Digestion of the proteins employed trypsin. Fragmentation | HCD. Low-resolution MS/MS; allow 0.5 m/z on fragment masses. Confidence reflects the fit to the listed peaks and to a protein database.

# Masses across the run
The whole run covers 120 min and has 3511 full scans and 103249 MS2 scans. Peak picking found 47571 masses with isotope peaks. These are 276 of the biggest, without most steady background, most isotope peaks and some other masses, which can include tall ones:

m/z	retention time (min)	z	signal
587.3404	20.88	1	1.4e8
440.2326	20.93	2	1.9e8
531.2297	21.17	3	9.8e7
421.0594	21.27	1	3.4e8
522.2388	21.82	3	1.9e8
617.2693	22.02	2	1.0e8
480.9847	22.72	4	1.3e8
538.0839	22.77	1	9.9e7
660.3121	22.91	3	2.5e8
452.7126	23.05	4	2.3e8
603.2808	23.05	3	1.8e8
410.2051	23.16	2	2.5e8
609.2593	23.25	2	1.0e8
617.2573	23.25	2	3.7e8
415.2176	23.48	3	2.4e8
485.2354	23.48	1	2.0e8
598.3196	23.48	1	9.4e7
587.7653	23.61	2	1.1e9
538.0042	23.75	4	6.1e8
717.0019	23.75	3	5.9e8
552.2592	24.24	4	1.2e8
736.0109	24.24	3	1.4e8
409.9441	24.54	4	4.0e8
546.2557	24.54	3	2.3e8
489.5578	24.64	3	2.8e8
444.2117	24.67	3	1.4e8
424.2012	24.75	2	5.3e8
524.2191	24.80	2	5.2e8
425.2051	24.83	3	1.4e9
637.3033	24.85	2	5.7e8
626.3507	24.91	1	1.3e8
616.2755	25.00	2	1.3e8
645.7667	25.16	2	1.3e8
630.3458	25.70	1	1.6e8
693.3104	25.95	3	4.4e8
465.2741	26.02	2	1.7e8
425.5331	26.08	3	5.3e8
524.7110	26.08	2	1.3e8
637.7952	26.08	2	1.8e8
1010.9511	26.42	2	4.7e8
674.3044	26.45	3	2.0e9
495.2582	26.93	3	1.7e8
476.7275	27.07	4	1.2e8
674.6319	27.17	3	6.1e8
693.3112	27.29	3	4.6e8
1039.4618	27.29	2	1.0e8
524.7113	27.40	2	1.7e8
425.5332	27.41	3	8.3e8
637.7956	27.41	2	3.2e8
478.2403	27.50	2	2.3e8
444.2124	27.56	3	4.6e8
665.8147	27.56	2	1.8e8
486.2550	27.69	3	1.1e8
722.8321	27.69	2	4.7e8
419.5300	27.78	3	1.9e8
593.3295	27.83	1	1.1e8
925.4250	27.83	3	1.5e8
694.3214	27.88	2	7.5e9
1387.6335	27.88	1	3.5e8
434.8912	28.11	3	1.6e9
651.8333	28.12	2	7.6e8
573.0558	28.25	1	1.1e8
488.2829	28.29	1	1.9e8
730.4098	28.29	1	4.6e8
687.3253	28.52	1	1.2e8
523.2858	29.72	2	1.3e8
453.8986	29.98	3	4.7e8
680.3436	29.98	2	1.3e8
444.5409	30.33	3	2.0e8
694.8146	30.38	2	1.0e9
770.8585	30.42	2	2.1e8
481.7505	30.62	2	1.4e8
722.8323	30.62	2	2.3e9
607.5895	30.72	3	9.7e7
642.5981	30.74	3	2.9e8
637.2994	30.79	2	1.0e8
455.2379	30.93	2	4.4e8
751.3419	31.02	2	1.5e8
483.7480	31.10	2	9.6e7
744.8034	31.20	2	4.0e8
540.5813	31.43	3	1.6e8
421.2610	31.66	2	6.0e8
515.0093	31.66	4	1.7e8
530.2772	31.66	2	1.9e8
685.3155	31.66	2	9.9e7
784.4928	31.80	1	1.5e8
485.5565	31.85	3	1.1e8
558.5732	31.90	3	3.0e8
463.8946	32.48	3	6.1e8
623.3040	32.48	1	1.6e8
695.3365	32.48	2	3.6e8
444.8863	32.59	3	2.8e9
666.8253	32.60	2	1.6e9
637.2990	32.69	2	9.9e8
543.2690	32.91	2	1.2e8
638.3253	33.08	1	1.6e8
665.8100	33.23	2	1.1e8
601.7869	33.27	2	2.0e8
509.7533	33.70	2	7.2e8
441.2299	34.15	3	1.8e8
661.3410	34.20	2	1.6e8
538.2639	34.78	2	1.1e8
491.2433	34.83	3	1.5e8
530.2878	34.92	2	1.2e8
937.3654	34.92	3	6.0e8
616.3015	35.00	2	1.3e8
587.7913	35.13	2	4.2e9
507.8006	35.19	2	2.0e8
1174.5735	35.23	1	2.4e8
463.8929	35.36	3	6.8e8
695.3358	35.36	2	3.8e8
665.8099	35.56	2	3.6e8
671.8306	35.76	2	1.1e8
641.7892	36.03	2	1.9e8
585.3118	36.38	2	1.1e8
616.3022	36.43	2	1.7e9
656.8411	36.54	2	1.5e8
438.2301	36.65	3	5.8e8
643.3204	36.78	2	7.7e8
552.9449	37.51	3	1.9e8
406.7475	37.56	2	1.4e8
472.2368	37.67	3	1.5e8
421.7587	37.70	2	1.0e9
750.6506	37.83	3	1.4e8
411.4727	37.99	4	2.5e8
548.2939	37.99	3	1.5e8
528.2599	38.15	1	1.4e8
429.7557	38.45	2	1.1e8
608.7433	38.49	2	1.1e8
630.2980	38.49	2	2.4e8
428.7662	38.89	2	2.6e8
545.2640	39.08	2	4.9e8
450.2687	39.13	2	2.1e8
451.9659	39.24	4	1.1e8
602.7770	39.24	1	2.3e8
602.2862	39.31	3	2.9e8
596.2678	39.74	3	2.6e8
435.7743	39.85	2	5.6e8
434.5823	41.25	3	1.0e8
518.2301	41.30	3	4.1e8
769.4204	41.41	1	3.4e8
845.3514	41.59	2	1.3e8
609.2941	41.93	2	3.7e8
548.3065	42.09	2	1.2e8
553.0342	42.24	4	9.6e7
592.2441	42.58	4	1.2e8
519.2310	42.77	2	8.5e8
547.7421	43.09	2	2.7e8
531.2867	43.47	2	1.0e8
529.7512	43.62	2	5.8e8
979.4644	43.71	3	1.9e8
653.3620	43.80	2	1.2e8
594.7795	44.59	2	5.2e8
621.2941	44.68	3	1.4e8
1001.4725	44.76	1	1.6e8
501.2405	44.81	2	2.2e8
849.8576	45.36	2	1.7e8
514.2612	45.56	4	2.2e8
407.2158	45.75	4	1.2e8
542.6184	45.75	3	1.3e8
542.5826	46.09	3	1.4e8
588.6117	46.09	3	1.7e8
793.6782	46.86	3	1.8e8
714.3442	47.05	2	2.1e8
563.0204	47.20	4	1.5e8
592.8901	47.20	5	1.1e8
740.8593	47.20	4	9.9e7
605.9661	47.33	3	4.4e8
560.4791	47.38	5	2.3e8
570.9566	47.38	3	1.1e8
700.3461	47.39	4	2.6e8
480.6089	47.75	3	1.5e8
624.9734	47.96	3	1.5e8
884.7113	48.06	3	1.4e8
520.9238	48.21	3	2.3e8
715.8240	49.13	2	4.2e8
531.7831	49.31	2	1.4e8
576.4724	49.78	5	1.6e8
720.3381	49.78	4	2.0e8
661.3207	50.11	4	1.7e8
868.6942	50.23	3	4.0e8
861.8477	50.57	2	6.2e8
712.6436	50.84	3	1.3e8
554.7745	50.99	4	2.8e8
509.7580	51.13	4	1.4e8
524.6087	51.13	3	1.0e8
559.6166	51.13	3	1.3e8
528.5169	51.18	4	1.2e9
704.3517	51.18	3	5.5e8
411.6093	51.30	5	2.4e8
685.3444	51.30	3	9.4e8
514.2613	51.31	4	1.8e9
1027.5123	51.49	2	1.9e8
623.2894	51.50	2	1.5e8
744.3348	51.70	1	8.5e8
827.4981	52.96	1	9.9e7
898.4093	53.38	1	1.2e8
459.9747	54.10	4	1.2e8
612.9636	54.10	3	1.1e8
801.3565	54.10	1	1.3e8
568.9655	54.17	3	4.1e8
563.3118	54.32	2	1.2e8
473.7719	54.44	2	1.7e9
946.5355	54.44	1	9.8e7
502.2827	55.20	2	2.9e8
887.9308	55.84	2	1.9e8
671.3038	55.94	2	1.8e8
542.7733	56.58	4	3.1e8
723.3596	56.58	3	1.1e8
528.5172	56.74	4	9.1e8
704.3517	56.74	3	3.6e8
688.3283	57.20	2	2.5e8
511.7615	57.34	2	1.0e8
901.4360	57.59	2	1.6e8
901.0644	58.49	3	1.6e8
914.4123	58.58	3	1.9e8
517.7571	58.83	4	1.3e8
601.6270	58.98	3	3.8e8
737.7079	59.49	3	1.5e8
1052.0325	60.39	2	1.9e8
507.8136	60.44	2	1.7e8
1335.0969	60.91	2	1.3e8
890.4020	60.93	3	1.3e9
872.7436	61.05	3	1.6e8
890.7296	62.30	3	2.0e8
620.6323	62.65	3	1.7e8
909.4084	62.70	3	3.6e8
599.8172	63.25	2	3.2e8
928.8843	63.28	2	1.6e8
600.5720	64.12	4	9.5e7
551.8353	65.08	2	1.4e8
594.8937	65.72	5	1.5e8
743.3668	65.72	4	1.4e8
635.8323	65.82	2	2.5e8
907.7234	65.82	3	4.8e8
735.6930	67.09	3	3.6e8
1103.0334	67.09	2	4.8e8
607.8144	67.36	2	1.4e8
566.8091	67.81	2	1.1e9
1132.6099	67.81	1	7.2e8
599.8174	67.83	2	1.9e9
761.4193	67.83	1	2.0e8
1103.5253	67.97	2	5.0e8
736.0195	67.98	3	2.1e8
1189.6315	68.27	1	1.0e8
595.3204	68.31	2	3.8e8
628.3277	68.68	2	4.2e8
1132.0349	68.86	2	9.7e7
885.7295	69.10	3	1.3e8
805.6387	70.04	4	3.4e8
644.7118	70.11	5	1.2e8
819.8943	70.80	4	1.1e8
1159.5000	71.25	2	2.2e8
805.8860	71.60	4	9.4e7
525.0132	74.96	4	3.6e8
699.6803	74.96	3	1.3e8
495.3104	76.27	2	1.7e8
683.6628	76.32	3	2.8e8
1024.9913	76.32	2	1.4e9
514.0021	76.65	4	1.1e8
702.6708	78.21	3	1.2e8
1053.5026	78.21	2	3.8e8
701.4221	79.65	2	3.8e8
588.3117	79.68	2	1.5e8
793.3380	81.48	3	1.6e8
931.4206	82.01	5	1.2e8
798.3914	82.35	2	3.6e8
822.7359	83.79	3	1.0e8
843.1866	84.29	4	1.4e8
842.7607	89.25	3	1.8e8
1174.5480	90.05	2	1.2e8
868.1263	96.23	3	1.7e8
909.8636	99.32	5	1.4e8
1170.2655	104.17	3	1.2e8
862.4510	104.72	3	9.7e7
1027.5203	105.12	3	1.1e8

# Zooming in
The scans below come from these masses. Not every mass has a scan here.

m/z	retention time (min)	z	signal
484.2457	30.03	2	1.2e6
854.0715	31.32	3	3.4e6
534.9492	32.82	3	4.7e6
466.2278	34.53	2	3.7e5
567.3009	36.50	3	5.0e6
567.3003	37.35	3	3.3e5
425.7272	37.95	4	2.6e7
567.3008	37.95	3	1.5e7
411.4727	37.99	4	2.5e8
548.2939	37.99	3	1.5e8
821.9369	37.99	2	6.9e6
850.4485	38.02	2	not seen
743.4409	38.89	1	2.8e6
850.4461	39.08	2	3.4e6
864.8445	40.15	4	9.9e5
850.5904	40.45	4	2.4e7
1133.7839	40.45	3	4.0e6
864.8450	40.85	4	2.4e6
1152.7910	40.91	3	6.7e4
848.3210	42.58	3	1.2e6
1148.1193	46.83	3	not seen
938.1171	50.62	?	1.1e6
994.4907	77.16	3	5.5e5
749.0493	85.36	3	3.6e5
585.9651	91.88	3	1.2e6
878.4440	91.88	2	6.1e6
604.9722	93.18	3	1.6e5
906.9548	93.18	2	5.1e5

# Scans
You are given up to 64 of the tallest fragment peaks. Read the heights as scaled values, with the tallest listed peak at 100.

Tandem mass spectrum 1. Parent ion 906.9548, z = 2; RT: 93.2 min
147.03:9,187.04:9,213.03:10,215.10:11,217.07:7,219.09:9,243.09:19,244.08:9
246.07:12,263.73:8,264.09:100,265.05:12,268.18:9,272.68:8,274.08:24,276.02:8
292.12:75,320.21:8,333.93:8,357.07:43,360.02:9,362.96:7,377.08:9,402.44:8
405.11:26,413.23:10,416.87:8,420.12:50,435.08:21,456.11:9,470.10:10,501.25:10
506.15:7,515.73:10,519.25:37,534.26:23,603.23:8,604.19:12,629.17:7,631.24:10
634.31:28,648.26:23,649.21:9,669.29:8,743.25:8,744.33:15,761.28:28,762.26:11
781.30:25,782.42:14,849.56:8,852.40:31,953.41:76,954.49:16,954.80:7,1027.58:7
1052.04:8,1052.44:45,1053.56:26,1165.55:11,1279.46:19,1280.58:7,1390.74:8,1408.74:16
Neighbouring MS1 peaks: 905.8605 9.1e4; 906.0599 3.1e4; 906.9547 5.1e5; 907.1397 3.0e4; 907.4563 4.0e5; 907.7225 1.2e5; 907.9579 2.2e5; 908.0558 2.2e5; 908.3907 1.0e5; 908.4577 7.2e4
Peak assignments: 147.03 y1, 276.02 y2, 362.96 y3, 420.12 y4, 519.25 y5, 634.31 y6, 781.30 y7, 852.40 y8, 953.41 y9, 1052.44 y10, 1165.55 y11, 1408.74 y13, 292.12 b2, 405.11 b3, 534.26 b4, 648.26 b5, 761.28 b6, 501.25 y5-H2O, 1390.74 y13-H2O, 274.08 b2-H2O, 631.24 b5-NH3, 743.25 b6-H2O, 744.33 b6-NH3, 264.09 a2, 377.08 a3, 506.15 a4, 649.21 b5 isotope, 762.26 b6 isotope, 782.42 y7 isotope, 954.49 y9 isotope, 1053.56 y10 isotope
Matches:
#1 (+57.02)-SFLENLVTAFDVGSEK - 70%

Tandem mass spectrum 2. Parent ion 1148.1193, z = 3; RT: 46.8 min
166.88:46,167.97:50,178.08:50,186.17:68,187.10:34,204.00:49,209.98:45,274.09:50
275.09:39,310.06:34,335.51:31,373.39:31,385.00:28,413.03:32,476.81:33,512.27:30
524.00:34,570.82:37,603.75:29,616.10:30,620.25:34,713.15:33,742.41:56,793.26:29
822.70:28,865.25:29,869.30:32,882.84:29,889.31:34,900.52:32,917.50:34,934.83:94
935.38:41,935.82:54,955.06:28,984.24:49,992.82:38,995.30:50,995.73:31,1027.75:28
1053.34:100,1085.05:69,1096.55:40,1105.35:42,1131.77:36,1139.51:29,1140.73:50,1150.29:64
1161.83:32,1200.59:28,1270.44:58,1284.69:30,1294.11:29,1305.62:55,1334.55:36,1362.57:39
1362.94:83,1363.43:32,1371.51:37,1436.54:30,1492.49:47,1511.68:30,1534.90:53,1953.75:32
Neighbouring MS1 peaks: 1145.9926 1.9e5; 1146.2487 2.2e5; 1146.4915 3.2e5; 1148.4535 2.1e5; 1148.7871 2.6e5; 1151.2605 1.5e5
Peak assignments: 1053.34 y8, 934.83 y15++, 992.82 y16++, 1096.55 y18++, 1139.51 y19++, 1362.94 y24++, 1492.49 y26++, 995.30 y26+++, 620.25 b5, 1027.75 y17++ or y27-H2O+++
Matches:
#1 (+43.01)-LSTDC(+57.02)VDADGSSHADGAEWTRDPC(+57.02)TAC(+57.02)EC(+57.02)R - 30%

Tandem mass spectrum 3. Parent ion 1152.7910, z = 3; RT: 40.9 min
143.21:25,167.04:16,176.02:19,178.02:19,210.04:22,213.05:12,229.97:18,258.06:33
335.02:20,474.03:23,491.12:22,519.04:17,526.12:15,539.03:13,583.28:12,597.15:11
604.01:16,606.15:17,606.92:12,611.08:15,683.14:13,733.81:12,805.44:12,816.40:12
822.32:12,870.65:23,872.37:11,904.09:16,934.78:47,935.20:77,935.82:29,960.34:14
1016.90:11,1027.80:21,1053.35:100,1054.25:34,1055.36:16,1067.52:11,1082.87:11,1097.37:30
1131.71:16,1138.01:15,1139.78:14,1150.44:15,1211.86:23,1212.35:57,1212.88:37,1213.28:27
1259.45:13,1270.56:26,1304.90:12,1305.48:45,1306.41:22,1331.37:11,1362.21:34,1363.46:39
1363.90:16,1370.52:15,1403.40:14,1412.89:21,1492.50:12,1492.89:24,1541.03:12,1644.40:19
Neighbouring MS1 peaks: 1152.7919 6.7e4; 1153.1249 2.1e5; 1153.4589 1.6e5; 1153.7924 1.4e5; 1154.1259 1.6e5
Peak assignments: 335.02 y2, 1053.35 y8, 935.20 y15++, 1027.80 y17++, 1139.78 y19++, 1212.35 y21++, 1305.48 y23++, 1362.21 y24++, 1492.50 y26++, 258.06 b2, 474.03 b4, 1016.90 b19++, 1331.37 b24++, 229.97 a2, 606.15 y4-H2O or a5, 870.65 y23+++ or y13++, 1150.44 a11 or y9-H2O, 1054.25 y8 isotope
Matches:
#1 (+57.02)-LSTDC(+57.02)VDADGSSHADGAEWTRDPC(+57.02)TAC(+57.02)EC(+57.02)R - 35%

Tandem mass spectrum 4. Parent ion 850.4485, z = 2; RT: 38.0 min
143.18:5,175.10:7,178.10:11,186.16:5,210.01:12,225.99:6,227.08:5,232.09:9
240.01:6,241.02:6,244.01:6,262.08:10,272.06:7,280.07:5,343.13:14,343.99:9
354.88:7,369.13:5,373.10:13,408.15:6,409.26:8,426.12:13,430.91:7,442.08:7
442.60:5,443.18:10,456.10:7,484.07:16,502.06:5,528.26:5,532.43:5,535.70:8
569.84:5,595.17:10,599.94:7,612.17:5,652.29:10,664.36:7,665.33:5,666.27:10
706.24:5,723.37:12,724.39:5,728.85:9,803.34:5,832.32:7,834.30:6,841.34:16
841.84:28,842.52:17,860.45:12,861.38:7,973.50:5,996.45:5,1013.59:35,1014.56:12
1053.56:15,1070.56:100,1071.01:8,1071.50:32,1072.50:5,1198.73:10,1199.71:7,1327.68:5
Peak assignments: 175.10 y1, 232.09 y2, 426.12 y3, 652.29 y5, 723.37 y6, 860.45 y7, 430.91 y7++, 973.50 y8, 1070.56 y9, 535.70 y9++, 1198.73 y10, 599.94 y10++, 1327.68 y11, 664.36 y11++, 728.85 y12++, 244.01 b2, 373.10 b3, 502.06 b4, 408.15 y3-H2O, 1053.56 y9-NH3, 225.99 b2-H2O, 484.07 b4-H2O, 612.17 b5-H2O, 841.34 parent-H2O++, 724.39 y6 isotope, 861.38 y7 isotope, 1199.71 y10 isotope
Matches:
#1 QDEEKPLHALLH(+57.02)GR - 75%

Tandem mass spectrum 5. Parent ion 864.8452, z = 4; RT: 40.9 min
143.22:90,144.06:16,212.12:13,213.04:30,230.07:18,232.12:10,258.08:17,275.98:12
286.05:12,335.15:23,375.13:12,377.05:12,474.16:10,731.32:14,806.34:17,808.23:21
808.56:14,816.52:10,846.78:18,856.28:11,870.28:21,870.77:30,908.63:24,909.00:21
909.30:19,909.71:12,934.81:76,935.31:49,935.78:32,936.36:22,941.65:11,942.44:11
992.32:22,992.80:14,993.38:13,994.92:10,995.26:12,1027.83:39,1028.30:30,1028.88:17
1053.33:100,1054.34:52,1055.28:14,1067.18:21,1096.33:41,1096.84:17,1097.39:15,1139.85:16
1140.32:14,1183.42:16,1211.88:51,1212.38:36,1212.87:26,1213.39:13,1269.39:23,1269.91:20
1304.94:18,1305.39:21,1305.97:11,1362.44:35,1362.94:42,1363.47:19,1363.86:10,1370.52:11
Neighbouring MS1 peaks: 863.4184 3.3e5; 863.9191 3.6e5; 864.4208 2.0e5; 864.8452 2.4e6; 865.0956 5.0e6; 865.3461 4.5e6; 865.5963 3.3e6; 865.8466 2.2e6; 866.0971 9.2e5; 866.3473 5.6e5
Peak assignments: 335.15 y2, 1053.33 y8, 806.34 y12++, 934.81 y15++, 992.32 y16++, 1027.83 y17++, 1096.84 y18++, 1139.85 y19++, 1183.42 y20++, 1211.88 y21++, 808.56 y21+++, 1269.39 y22++, 846.78 y22+++, 1305.39 y23++, 1362.94 y24++, 909.00 y24+++, 995.26 y26+++, 258.08 b2, 474.16 b4, 143.22 a1, 230.07 a2, 870.77 y13++ or y23+++, 1067.18 b20++ or y28+++, 1054.34 y8 isotope
Matches:
#1 (+57.02)-LSTDC(+57.02)VDADGSSHADGAEWTRDPC(+57.02)TAC(+57.02)EC(+57.02)R - 35%
#2 LSTD(+57.02)C(+57.02)VDADGSSHADGAEWTRDPC(+57.02)TAC(+57.02)EC(+57.02)R - 10%
Positional isomers that this scan does not fully resolve.

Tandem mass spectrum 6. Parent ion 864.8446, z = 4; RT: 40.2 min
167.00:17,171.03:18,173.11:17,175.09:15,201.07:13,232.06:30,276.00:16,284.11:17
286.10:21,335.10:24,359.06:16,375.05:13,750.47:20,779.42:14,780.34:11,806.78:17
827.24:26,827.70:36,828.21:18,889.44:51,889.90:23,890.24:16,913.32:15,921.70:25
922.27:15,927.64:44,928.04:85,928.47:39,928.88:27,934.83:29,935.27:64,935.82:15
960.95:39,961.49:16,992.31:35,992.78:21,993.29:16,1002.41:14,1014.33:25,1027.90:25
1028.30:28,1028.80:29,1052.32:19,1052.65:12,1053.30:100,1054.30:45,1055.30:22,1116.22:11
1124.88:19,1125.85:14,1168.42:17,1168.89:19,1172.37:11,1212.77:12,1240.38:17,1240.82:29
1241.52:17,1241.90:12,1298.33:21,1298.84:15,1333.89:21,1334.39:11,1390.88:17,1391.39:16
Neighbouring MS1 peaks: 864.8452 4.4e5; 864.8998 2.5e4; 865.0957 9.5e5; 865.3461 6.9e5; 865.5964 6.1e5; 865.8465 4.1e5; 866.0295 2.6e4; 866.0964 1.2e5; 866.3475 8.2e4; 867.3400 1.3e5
Peak assignments: 175.09 y1, 335.10 y2, 1053.30 y8, 1168.42 y9, 935.27 y15++, 992.31 y16++, 1028.30 y17++, 1124.88 y18++, 750.47 y18+++, 1168.89 y19++, 1240.82 y21++, 827.70 y21+++, 1298.33 y22++, 1333.89 y23++, 889.44 y23+++, 1391.39 y24++, 928.04 y24+++, 960.95 y25+++, 1014.33 y26+++, 1052.65 y27+++, 201.07 b2, 284.11 b3-H2O, 173.11 a2, 779.42 y19+++ or y6-NH3, 921.70 b25+++ or y24-H2O+++, 1054.30 y8 isotope
Matches:
#1 LSTDC(+57.02)VDADGSSH(+57.02)ADGAEWTRDPC(+57.02)TAC(+57.02)EC(+57.02)R - 85%

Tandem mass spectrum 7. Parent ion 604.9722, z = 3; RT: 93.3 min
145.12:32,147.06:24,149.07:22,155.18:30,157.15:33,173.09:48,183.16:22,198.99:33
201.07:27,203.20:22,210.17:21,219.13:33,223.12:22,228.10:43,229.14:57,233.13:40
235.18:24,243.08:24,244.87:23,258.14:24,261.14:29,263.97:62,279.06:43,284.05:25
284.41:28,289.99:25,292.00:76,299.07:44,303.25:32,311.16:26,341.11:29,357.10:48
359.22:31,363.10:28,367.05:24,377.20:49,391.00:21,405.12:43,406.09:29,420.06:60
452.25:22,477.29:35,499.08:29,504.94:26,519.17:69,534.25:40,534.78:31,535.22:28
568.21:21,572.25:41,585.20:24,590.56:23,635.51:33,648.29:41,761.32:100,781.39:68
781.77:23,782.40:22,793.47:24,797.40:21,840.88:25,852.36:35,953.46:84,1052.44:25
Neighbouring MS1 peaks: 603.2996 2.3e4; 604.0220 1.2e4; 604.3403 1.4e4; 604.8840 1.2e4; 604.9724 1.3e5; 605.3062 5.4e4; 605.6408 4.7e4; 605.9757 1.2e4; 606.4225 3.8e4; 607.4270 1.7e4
Peak assignments: 147.06 y1, 363.10 y3, 420.06 y4, 519.17 y5, 781.39 y7, 852.36 y8, 953.46 y9, 477.29 y9++, 1052.44 y10, 145.12 b1, 292.00 b2, 405.12 b3, 203.20 b3++, 534.25 b4, 648.29 b5, 590.56 b10++, 258.14 y2-H2O, 377.20 a3, 761.32 b6 or y14++
Matches:
#1 (+57.02)-SFLENLVTAFDVGSEK - 90%

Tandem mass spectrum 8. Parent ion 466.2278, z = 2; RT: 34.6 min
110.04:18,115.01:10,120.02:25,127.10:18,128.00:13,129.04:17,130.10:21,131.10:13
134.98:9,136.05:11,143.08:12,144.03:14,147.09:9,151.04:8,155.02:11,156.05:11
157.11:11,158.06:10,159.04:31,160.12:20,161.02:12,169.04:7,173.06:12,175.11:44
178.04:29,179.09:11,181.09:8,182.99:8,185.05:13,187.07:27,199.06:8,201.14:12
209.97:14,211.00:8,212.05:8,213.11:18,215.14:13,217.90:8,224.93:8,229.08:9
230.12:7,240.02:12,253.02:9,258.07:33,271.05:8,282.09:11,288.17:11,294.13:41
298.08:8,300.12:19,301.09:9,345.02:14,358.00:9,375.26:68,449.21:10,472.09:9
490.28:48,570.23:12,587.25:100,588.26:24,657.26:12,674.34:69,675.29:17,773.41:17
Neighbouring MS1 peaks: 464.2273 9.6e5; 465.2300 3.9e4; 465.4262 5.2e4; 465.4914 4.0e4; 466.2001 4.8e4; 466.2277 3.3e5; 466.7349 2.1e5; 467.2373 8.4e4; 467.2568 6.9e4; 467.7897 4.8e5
Peak assignments: 175.11 y1, 288.17 y2, 375.26 y3, 490.28 y4, 587.25 y5, 294.13 y5++, 674.34 y6, 773.41 y7, 159.04 b1, 258.07 b2, 345.02 b3, 157.11 y1-H2O, 570.23 y5-NH3, 240.02 b2-H2O, 588.26 y5 isotope, 675.29 y6 isotope
Matches:
#1 (+43.01)-DVSPDSLR - 90%

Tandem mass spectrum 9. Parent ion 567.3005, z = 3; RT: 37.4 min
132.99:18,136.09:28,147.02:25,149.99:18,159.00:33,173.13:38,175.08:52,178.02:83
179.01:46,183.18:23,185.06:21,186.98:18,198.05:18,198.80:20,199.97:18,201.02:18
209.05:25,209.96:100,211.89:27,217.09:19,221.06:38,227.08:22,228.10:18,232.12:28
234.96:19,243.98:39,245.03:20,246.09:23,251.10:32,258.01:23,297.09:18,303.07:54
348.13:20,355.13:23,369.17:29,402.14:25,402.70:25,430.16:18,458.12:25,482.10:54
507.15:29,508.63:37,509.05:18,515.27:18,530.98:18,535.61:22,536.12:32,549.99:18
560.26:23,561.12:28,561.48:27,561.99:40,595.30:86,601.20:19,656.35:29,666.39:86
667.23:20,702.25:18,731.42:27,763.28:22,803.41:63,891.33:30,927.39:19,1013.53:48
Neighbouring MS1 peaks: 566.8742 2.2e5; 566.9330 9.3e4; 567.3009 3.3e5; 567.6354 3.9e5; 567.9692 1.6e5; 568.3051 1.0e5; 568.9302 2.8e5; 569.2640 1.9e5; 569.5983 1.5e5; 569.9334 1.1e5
Peak assignments: 175.08 y1, 232.12 y2, 369.17 y3, 185.06 y3++, 482.10 y4, 595.30 y5, 666.39 y6, 803.41 y7, 402.14 y7++, 1013.53 y9, 507.15 y9++, 243.98 b2, 763.28 b13++, 355.13 b3-H2O, 561.48 parent-H2O+++, 667.23 y6 isotope
Matches:
#1 QDEE(+57.02)KPLHALLHGR - 25%
#2 QDE(+57.02)EKPLHALLHGR - 20%
#3 QDEEK(+57.02)PLHALLHGR - 20%
#4 (+57.02)-QDEEKPLHALLHGR - 5%
Positional isomers that this scan does not fully resolve.

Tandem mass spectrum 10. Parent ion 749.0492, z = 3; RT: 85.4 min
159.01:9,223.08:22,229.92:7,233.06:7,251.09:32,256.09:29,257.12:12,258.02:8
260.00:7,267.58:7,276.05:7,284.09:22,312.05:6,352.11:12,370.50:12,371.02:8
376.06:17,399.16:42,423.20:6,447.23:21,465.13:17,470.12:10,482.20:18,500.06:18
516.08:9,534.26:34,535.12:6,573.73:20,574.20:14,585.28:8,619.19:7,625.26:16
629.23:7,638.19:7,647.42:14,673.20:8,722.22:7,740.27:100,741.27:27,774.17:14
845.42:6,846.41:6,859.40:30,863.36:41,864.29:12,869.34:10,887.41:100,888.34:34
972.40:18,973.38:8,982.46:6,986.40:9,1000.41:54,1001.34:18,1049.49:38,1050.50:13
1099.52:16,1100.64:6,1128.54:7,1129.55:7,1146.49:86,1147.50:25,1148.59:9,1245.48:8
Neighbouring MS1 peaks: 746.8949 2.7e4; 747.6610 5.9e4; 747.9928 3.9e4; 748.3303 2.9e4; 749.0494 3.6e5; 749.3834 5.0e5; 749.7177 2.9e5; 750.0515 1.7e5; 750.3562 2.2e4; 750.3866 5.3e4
Peak assignments: 376.06 y3, 447.23 y4, 534.26 y5, 267.58 y5++, 647.42 y6, 863.36 y8, 1049.49 y9, 1146.49 y10, 573.73 y10++, 1245.48 y11, 251.09 b2, 352.11 b3, 465.13 b4, 625.26 b5, 740.27 b6, 887.41 b7, 1000.41 b8, 1099.52 b9, 986.40 b17++, 629.23 y6-H2O, 845.42 y8-H2O, 846.41 y8-NH3, 1128.54 y10-H2O, 1129.55 y10-NH3, 722.22 b6-H2O, 869.34 b7-H2O, 982.46 b8-H2O, 223.08 a2, 859.40 a7, 972.40 a8, 159.01 immonium W, 535.12 y5 isotope, 741.27 b6 isotope, 864.29 y8 isotope, 888.34 b7 isotope, 1001.34 b8 isotope, 1050.50 y9 isotope, 1100.64 b9 isotope, 1147.50 y10 isotope
Matches:
#1 HITLC(+57.02)DFIVPWDTLSATQK - 99%

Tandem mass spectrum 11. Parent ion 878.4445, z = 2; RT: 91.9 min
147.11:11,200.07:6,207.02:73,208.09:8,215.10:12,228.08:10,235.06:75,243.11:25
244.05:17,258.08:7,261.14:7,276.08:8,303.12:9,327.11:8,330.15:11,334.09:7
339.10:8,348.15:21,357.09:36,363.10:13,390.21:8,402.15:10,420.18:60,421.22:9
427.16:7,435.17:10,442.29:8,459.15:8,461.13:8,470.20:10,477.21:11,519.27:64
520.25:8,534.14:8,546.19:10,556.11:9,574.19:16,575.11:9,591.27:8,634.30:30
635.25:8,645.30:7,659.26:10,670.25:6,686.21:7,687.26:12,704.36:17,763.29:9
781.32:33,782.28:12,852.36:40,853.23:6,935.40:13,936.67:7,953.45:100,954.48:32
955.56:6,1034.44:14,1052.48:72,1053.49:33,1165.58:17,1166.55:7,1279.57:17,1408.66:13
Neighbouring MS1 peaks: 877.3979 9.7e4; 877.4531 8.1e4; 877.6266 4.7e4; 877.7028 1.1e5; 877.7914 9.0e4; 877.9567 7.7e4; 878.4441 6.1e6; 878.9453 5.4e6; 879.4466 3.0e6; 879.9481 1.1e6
Relative to scan 7, this peptide measures about 57.02 Da lighter. Shared peaks include scan 7's y1, y3, y4, y5, y7, y8, y9 and y10. Moved by the same mass: scan 7's b2 to 235.06, b3 to 348.15, b4 to 477.21, b5 to 591.27.
Peak assignments: 147.11 y1, 276.08 y2, 363.10 y3, 420.18 y4, 519.27 y5, 634.30 y6, 781.32 y7, 852.36 y8, 427.16 y8++, 953.45 y9, 1052.48 y10, 1165.58 y11, 1279.57 y12, 1408.66 y13, 235.06 b2, 348.15 b3, 477.21 b4, 591.27 b5, 704.36 b6, 258.08 y2-H2O, 402.15 y4-H2O, 763.29 y7-H2O, 935.40 y9-H2O, 1034.44 y10-H2O, 330.15 b3-H2O, 459.15 b4-H2O, 574.19 b5-NH3, 686.21 b6-H2O, 687.26 b6-NH3, 207.02 a2, 421.22 y4 isotope, 520.25 y5 isotope, 635.25 y6 isotope, 782.28 y7 isotope, 853.23 y8 isotope, 954.48 y9 isotope, 1053.49 y10 isotope, 1166.55 y11 isotope
Matches:
#1 SFLENLVTAFDVGSEK - 99%

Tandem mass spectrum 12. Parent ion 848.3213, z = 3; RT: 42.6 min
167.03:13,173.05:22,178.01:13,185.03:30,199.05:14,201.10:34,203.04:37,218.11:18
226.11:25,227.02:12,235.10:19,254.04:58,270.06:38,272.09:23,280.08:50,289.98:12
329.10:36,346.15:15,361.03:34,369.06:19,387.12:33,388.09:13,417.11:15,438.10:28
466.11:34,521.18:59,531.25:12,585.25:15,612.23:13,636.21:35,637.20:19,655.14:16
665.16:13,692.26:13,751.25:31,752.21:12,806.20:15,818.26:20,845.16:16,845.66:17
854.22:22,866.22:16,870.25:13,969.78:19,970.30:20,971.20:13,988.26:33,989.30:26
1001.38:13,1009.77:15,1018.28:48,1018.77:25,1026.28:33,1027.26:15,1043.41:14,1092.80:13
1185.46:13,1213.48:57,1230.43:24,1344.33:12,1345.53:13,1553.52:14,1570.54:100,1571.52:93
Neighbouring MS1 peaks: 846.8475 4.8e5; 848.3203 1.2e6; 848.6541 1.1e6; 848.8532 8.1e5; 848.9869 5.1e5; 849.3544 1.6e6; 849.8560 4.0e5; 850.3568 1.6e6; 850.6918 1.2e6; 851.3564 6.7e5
Peak assignments: 521.18 y4, 636.21 y5, 751.25 y6, 866.22 y7, 1026.28 y8, 1230.43 y10, 1344.33 y11, 1570.54 y13, 854.22 y14++, 970.30 y16++, 1018.28 y17++, 201.10 b2, 361.03 b3, 417.11 y3-NH3, 1553.52 y13-NH3, 818.26 b7-H2O, 173.05 a2, 637.20 y5 isotope, 752.21 y6 isotope, 1027.26 y8 isotope, 1571.52 y13 isotope
Matches:
#1 AEC(+57.02)FPAC(+57.02)HPENGFC(+57.02)DDDSVC(+57.02)R - 99%

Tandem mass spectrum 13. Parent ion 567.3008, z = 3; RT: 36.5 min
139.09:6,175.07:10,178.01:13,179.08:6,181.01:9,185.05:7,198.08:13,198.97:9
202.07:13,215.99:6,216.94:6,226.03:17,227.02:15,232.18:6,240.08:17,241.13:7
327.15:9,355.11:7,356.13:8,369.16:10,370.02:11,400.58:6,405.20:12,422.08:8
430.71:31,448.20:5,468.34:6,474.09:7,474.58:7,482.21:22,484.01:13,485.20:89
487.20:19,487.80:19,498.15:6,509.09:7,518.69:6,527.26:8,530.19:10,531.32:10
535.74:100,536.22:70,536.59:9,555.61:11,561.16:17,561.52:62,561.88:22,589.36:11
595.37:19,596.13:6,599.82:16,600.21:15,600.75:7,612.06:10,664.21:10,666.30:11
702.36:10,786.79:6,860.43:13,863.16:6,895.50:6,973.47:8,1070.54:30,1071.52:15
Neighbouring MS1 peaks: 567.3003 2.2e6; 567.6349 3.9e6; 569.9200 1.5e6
Peak assignments: 175.07 y1, 232.18 y2, 369.16 y3, 185.05 y3++, 482.21 y4, 595.37 y5, 860.43 y7, 430.71 y7++, 973.47 y8, 487.20 y8++, 1070.54 y9, 535.74 y9++, 599.82 y10++, 664.21 y11++, 226.03 b2-H2O, 355.11 b3-H2O, 356.13 b3-NH3, 485.20 b4-NH3, 215.99 a2, 474.09 a4, 666.30 y6 or b11++, 561.52 parent-H2O+++, 1071.52 y9 isotope
Matches:
#1 QDEEKPLH(+57.02)ALLHGR - 75%

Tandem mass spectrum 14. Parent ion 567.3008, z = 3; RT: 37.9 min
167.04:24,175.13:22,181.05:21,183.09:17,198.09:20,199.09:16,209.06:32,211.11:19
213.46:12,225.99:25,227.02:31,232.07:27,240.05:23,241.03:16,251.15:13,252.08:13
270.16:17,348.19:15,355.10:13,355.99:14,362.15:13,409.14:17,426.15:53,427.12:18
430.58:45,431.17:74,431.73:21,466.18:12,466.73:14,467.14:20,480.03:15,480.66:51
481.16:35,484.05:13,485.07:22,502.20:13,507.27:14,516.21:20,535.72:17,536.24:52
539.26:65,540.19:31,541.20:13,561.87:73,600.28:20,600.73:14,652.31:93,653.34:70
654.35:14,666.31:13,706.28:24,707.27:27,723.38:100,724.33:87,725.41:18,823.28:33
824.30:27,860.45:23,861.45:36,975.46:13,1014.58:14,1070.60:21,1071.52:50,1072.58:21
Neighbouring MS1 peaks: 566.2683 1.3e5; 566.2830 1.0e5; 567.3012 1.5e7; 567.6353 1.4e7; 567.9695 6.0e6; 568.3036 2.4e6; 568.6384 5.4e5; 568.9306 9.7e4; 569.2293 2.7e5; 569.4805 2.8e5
Peak assignments: 175.13 y1, 232.07 y2, 426.15 y3, 539.26 y4, 270.16 y4++, 652.31 y5, 723.38 y6, 362.15 y6++, 860.45 y7, 431.17 y7++, 1070.60 y9, 536.24 y9++, 600.28 y10++, 502.20 b4, 409.14 y3-NH3, 225.99 b2-H2O, 227.02 b2-NH3, 355.10 b3-H2O, 485.07 b4-NH3, 427.12 y3 isotope, 540.19 y4 isotope
Matches:
#1 QDEEKPLHALLH(+57.02)GR - 90%

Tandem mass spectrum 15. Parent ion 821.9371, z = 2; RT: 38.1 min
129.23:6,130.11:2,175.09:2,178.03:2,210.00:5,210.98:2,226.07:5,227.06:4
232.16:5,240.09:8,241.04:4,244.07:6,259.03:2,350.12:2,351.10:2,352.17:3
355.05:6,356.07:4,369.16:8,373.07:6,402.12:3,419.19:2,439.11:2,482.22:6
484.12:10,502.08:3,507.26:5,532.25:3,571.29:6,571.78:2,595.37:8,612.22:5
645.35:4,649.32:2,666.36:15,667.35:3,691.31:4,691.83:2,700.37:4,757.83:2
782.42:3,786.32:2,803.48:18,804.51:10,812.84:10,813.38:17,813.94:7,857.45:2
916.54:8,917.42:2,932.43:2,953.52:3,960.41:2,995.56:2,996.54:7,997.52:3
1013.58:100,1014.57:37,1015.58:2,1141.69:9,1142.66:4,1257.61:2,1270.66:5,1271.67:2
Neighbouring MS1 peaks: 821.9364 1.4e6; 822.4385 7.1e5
Relative to scan 14, the neutral mass is about 57.02 Da lighter. Recurring here: that scan's b4, y1 and y2. Moved by the same mass: that scan's y3 to 369.16, y4 to 482.22, y5 to 595.37, y6 to 666.36, y7 to 803.48.
Peak assignments: 175.09 y1, 232.16 y2, 369.16 y3, 482.22 y4, 595.37 y5, 666.36 y6, 803.48 y7, 402.12 y7++, 916.54 y8, 1013.58 y9, 507.26 y9++, 1141.69 y10, 571.29 y10++, 1270.66 y11, 700.37 y12++, 244.07 b2, 373.07 b3, 502.08 b4, 351.10 y3-H2O, 352.17 y3-NH3, 996.54 y9-NH3, 226.07 b2-H2O, 355.05 b3-H2O, 484.12 b4-H2O, 612.22 b5-H2O, 960.41 b8-NH3, 1257.61 b11-NH3, 812.84 parent-H2O++, 667.35 y6 isotope, 804.51 y7 isotope, 917.42 y8 isotope, 997.52 y9-NH3 isotope, 1014.57 y9 isotope, 1142.66 y10 isotope, 1271.67 y11 isotope
Matches:
#1 QDEEKPLHALLHGR - 99%

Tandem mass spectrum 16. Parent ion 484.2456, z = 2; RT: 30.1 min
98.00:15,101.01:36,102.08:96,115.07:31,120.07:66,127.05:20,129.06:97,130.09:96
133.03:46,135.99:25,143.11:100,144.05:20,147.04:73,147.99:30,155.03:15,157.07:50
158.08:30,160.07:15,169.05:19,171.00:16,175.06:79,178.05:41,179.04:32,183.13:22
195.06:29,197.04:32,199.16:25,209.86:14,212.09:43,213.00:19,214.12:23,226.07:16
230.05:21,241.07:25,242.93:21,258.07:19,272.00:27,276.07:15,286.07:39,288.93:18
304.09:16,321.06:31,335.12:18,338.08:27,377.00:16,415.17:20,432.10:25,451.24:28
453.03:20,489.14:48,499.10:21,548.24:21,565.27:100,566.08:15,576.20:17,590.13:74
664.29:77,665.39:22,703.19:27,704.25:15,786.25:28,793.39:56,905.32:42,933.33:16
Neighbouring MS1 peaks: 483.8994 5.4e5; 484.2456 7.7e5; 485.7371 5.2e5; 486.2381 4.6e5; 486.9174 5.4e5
Peak assignments: 338.08 y2, 451.24 y3, 565.27 y4, 664.29 y5, 793.39 y6, 304.09 b3, 548.24 y4-NH3, 286.07 b3-H2O, 499.10 b5-H2O, 147.04 a2, 276.07 a3, 157.07 b2-H2O or y1-H2O, 175.06 y1 or b2, 135.99 immonium Y, 566.08 y4 isotope, 665.39 y5 isotope
Matches:
#1 SSEVNLYR - 99%

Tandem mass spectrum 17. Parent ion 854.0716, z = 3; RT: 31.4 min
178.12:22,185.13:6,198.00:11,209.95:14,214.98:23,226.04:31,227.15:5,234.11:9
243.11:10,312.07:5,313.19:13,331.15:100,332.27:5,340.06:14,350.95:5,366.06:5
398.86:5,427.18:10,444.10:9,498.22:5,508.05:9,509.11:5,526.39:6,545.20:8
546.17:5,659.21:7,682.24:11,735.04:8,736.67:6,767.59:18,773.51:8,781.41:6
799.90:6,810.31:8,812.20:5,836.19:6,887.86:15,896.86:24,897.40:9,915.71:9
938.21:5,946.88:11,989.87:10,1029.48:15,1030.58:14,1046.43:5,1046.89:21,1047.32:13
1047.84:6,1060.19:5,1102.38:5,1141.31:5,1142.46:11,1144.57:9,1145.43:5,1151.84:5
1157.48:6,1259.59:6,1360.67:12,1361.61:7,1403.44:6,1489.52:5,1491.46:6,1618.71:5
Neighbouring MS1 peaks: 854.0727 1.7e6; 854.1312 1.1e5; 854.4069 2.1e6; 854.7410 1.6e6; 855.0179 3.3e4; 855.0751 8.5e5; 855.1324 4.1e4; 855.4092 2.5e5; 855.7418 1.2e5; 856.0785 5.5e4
Peak assignments: 234.11 y2, 331.15 y3, 444.10 y4, 545.20 y5, 659.21 y6, 1029.48 y9, 1144.57 y10, 1259.59 y11, 1360.67 y12, 1618.71 y14, 896.86 y16++, 946.88 y17++, 989.87 y18++, 1046.89 y19++, 773.51 y21+++, 243.11 b2, 340.06 b3, 313.19 y3-H2O, 427.18 y4-NH3, 312.07 a3, 226.04 b2-NH3 or b4-H2O++, 887.86 b16++ or y16-H2O++, 1145.43 y10 isotope, 1361.61 y12 isotope
Matches:
#1 LEPQNSVSSEETDDNKQNTLPSK - 99%

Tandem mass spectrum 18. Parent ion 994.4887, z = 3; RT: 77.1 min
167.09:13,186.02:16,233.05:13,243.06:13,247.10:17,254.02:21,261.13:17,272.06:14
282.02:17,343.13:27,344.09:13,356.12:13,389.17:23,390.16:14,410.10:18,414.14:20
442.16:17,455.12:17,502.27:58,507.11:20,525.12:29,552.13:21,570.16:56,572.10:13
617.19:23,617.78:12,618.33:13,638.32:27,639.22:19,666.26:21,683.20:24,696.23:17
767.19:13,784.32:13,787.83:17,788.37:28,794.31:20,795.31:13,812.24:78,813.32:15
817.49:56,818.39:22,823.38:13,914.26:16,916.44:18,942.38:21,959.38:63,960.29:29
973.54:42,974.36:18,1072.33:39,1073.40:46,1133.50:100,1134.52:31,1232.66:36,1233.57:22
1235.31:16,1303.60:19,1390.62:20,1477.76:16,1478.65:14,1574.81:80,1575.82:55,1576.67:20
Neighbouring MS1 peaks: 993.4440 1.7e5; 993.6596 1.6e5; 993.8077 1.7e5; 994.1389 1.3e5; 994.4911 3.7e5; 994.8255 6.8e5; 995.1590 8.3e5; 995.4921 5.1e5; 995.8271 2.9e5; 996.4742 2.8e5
Peak assignments: 389.17 y4, 502.27 y5, 817.49 y8, 916.44 y9, 973.54 y10, 1133.50 y11, 1232.66 y12, 1303.60 y13, 696.23 y14++, 1477.76 y15, 1574.81 y16, 788.37 y16++, 823.38 y17++, 767.19 y22+++, 455.12 b4, 570.16 b5, 683.20 b6, 812.24 b7, 959.38 b8, 1072.33 b9, 552.13 b5-H2O, 666.26 b6-NH3, 794.31 b7-H2O, 942.38 b8-NH3, 784.32 a7, 617.19 y6 or y12++, 1390.62 y14 or b12-NH3, 795.31 b7-H2O isotope, 813.32 b7 isotope, 818.39 y8 isotope, 960.29 b8 isotope, 974.36 y10 isotope, 1134.52 y11 isotope, 1233.57 y12 isotope, 1478.65 y15 isotope, 1575.82 y16 isotope
Matches:
#1 (+57.02)-GPDQDIEFIYTAPSSAVC(+57.02)GVSLDIGGKK - 45%
#2 GPD(+57.02)QDIEFIYTAPSSAVC(+57.02)GVSLDIGGKK - 20%
Positional isomers that this scan does not fully resolve.

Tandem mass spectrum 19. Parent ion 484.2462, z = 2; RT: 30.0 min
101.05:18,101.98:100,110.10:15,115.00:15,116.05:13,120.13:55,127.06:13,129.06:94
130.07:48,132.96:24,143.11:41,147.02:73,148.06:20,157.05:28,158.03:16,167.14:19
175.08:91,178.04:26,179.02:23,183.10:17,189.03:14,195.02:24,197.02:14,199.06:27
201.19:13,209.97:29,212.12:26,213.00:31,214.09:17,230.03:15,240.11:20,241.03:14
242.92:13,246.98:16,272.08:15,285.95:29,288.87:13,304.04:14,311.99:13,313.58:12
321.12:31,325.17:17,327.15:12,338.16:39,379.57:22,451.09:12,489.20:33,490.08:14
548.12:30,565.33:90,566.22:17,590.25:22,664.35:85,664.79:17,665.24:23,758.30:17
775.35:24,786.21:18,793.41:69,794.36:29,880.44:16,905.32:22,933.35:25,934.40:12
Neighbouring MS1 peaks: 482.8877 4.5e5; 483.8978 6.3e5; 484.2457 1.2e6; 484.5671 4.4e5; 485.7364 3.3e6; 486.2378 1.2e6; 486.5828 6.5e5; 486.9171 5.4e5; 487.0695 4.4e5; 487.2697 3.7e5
The same precursor as scan 16 and at about the same time. Recurring here: that scan's b3, y2, y4, y5 and y6.
Peak assignments: 338.16 y2, 565.33 y4, 664.35 y5, 793.41 y6, 880.44 y7, 304.04 b3, 321.12 y2-NH3, 147.02 a2, 157.05 b2-H2O or y1-H2O, 175.08 y1 or b2, 775.35 b7-H2O or y6-H2O, 566.22 y4 isotope, 794.36 y6 isotope
Matches:
#1 SSEVNLYR - 99%

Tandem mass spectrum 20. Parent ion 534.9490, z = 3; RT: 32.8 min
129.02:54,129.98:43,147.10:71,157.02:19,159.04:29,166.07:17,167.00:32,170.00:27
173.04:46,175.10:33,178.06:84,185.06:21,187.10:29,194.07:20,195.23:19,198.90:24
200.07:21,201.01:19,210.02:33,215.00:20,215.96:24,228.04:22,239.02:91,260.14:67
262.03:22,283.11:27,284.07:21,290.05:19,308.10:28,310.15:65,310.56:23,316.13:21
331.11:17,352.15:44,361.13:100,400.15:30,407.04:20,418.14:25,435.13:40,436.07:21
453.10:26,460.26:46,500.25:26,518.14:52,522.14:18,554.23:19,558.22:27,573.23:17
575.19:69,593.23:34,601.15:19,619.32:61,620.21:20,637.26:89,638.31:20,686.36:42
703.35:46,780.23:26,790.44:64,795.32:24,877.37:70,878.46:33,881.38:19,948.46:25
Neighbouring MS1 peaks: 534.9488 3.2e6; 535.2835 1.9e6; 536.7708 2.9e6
Peak assignments: 147.10 y1, 260.14 y2, 361.13 y3, 460.26 y4, 575.19 y5, 703.35 y6, 790.44 y7, 877.37 y8, 948.46 y9, 239.02 b2, 352.15 b3, 453.10 b4, 554.23 b5, 407.04 b8++, 129.02 y1-H2O, 558.22 y5-NH3, 637.26 b6-H2O, 795.32 b8-H2O, 638.31 b6-H2O isotope, 878.46 y8 isotope
Matches:
#1 HTLTTTASSQDVTLK - 99%

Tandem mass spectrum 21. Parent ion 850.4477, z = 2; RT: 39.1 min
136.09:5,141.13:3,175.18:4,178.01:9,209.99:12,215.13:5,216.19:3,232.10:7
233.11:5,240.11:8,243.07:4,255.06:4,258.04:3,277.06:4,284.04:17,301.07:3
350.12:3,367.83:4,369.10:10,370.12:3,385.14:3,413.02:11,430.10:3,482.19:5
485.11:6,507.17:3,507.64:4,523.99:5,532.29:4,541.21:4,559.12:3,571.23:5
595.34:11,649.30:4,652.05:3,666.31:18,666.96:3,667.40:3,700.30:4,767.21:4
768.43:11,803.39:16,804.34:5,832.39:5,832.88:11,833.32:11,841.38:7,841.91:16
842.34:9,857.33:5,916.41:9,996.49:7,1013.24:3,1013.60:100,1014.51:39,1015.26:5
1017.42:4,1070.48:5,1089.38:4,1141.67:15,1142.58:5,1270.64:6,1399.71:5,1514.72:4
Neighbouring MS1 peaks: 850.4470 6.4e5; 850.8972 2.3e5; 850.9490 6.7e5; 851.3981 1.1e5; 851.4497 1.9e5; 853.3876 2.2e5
Against scan 15, this peptide measures about 57.02 Da heavier. Shared peaks include that scan's y7, y8, y9, y9++, y10, y10++, y11 and y12++. Shifted by that mass: that scan's b2 to 301.07, b3 to 430.10, b4 to 559.12.
Peak assignments: 175.18 y1, 232.10 y2, 369.10 y3, 482.19 y4, 595.34 y5, 666.31 y6, 803.39 y7, 916.41 y8, 1013.60 y9, 507.17 y9++, 1141.67 y10, 571.23 y10++, 1270.64 y11, 1399.71 y12, 700.30 y12++, 1514.72 y13, 301.07 b2, 430.10 b3, 559.12 b4, 215.13 y2-NH3, 649.30 y6-NH3, 996.49 y9-NH3, 284.04 b2-NH3, 413.02 b3-NH3, 541.21 b4-H2O, 767.21 b6-NH3, 1017.42 b8-NH3, 841.38 parent-H2O++, 842.34 parent-NH3++, 370.12 y3 isotope, 804.34 y7 isotope, 1014.51 y9 isotope, 1142.58 y10 isotope
Matches:
#1 (+57.02)-QDEEKPLHALLHGR - 65%
#2 QD(+57.02)EEKPLHALLHGR - 20%
Positional isomers that this scan does not fully resolve.

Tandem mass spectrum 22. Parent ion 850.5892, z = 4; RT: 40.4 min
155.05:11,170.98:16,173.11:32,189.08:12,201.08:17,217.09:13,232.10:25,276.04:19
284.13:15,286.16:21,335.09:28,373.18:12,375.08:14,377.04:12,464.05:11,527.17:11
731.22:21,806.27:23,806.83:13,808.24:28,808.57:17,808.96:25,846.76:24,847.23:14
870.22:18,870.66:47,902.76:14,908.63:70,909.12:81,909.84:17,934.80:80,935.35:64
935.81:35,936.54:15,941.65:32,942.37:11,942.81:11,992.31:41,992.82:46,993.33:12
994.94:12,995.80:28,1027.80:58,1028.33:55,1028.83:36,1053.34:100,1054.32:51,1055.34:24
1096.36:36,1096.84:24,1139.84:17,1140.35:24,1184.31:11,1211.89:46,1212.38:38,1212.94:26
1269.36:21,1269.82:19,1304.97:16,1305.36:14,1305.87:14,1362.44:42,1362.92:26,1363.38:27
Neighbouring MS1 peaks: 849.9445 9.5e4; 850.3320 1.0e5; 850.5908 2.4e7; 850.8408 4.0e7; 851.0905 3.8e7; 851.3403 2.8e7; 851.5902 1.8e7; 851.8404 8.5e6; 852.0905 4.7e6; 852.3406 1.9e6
Relative to scan 6, the neutral mass is about 57.02 Da lighter. Shared peaks include scan 6's b2, y2, y8, y15++ and y17++. Moved by the same mass, divided by the ion's charge: that scan's y18++ to 1096.84, y19++ to 1140.35, y21++ to 1211.89, y21+++ to 808.57, y22++ to 1269.36.
Peak assignments: 335.09 y2, 464.05 y3, 1053.34 y8, 527.17 y8++, 806.27 y12++, 934.80 y15++, 992.82 y16++, 1027.80 y17++, 1096.84 y18++, 1140.35 y19++, 1211.89 y21++, 808.57 y21+++, 1269.36 y22++, 1304.97 y23++, 870.66 y23+++, 1362.44 y24++, 909.12 y24+++, 201.08 b2, 284.13 b3-H2O, 173.11 a2, 1054.32 y8 isotope
Matches:
#1 LSTDC(+57.02)VDADGSSHADGAEWTRDPC(+57.02)TAC(+57.02)EC(+57.02)R - 99%

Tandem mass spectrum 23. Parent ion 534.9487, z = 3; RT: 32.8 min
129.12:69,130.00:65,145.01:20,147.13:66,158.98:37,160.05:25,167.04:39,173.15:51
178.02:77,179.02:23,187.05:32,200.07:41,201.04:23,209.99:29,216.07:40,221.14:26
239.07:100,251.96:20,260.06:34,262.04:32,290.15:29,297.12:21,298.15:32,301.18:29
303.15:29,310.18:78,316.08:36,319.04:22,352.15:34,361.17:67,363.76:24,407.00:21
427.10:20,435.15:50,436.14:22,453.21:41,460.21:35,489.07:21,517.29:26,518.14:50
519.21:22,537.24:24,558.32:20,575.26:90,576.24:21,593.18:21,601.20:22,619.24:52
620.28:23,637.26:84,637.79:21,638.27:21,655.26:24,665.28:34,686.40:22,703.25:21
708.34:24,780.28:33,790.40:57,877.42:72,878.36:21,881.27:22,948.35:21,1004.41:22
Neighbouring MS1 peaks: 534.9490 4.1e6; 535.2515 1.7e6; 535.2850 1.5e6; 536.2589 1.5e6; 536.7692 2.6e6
Same precursor as scan 20 and at about the same time. The peaks in common include that scan's y2, y3, y4, y5, y6, y7, y8 and y9.
Peak assignments: 147.13 y1, 260.06 y2, 361.17 y3, 460.21 y4, 575.26 y5, 703.25 y6, 790.40 y7, 877.42 y8, 948.35 y9, 239.07 b2, 352.15 b3, 453.21 b4, 655.26 b6, 363.76 b7++, 221.14 b2-H2O, 435.15 b4-H2O, 637.26 b6-H2O, 708.34 b7-H2O, 576.24 y5 isotope, 878.36 y8 isotope
Matches:
#1 HTLTTTASSQDVTLK - 99%

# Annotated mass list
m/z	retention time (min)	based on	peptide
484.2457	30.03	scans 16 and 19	SSEVNLYR
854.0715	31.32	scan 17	LEPQNSVSSEETDDNKQNTLPSK
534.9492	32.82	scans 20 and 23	HTLTTTASSQDVTLK
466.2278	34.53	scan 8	(+43.01)-DVSPDSLR
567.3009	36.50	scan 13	QDEEKPLH(+57.02)ALLHGR (uncertain)
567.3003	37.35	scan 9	QDEE(+57.02)KPLHALLHGR (only a guess)
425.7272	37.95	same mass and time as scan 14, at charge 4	QDEEKPLHALLH(+57.02)GR
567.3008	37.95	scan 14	QDEEKPLHALLH(+57.02)GR
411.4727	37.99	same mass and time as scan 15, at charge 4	QDEEKPLHALLHGR
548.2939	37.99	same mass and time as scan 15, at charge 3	QDEEKPLHALLHGR
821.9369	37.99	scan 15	QDEEKPLHALLHGR
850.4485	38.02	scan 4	QDEEKPLHALLH(+57.02)GR (uncertain)
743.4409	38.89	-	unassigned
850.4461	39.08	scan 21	(+57.02)-QDEEKPLHALLHGR (site uncertain)
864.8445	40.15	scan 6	LSTDC(+57.02)VDADGSSH(+57.02)ADGAEWTRDPC(+57.02)TAC(+57.02)EC(+57.02)R
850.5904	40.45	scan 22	LSTDC(+57.02)VDADGSSHADGAEWTRDPC(+57.02)TAC(+57.02)EC(+57.02)R
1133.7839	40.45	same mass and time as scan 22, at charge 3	LSTDC(+57.02)VDADGSSHADGAEWTRDPC(+57.02)TAC(+57.02)EC(+57.02)R
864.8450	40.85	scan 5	(+57.02)-LSTDC(+57.02)VDADGSSHADGAEWTRDPC(+57.02)TAC(+57.02)EC(+57.02)R (only a guess)
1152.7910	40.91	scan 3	(+57.02)-LSTDC(+57.02)VDADGSSHADGAEWTRDPC(+57.02)TAC(+57.02)EC(+57.02)R (only a guess)
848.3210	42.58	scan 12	AEC(+57.02)FPAC(+57.02)HPENGFC(+57.02)DDDSVC(+57.02)R
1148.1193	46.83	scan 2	(+43.01)-LSTDC(+57.02)VDADGSSHADGAEWTRDPC(+57.02)TAC(+57.02)EC(+57.02)R (only a guess)
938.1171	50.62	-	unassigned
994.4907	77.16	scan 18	(+57.02)-GPDQDIEFIYTAPSSAVC(+57.02)GVSLDIGGKK (only a guess)
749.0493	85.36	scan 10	HITLC(+57.02)DFIVPWDTLSATQK
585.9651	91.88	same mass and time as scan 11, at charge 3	SFLENLVTAFDVGSEK
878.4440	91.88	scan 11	SFLENLVTAFDVGSEK
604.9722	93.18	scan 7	(+57.02)-SFLENLVTAFDVGSEK
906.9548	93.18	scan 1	(+57.02)-SFLENLVTAFDVGSEK (uncertain)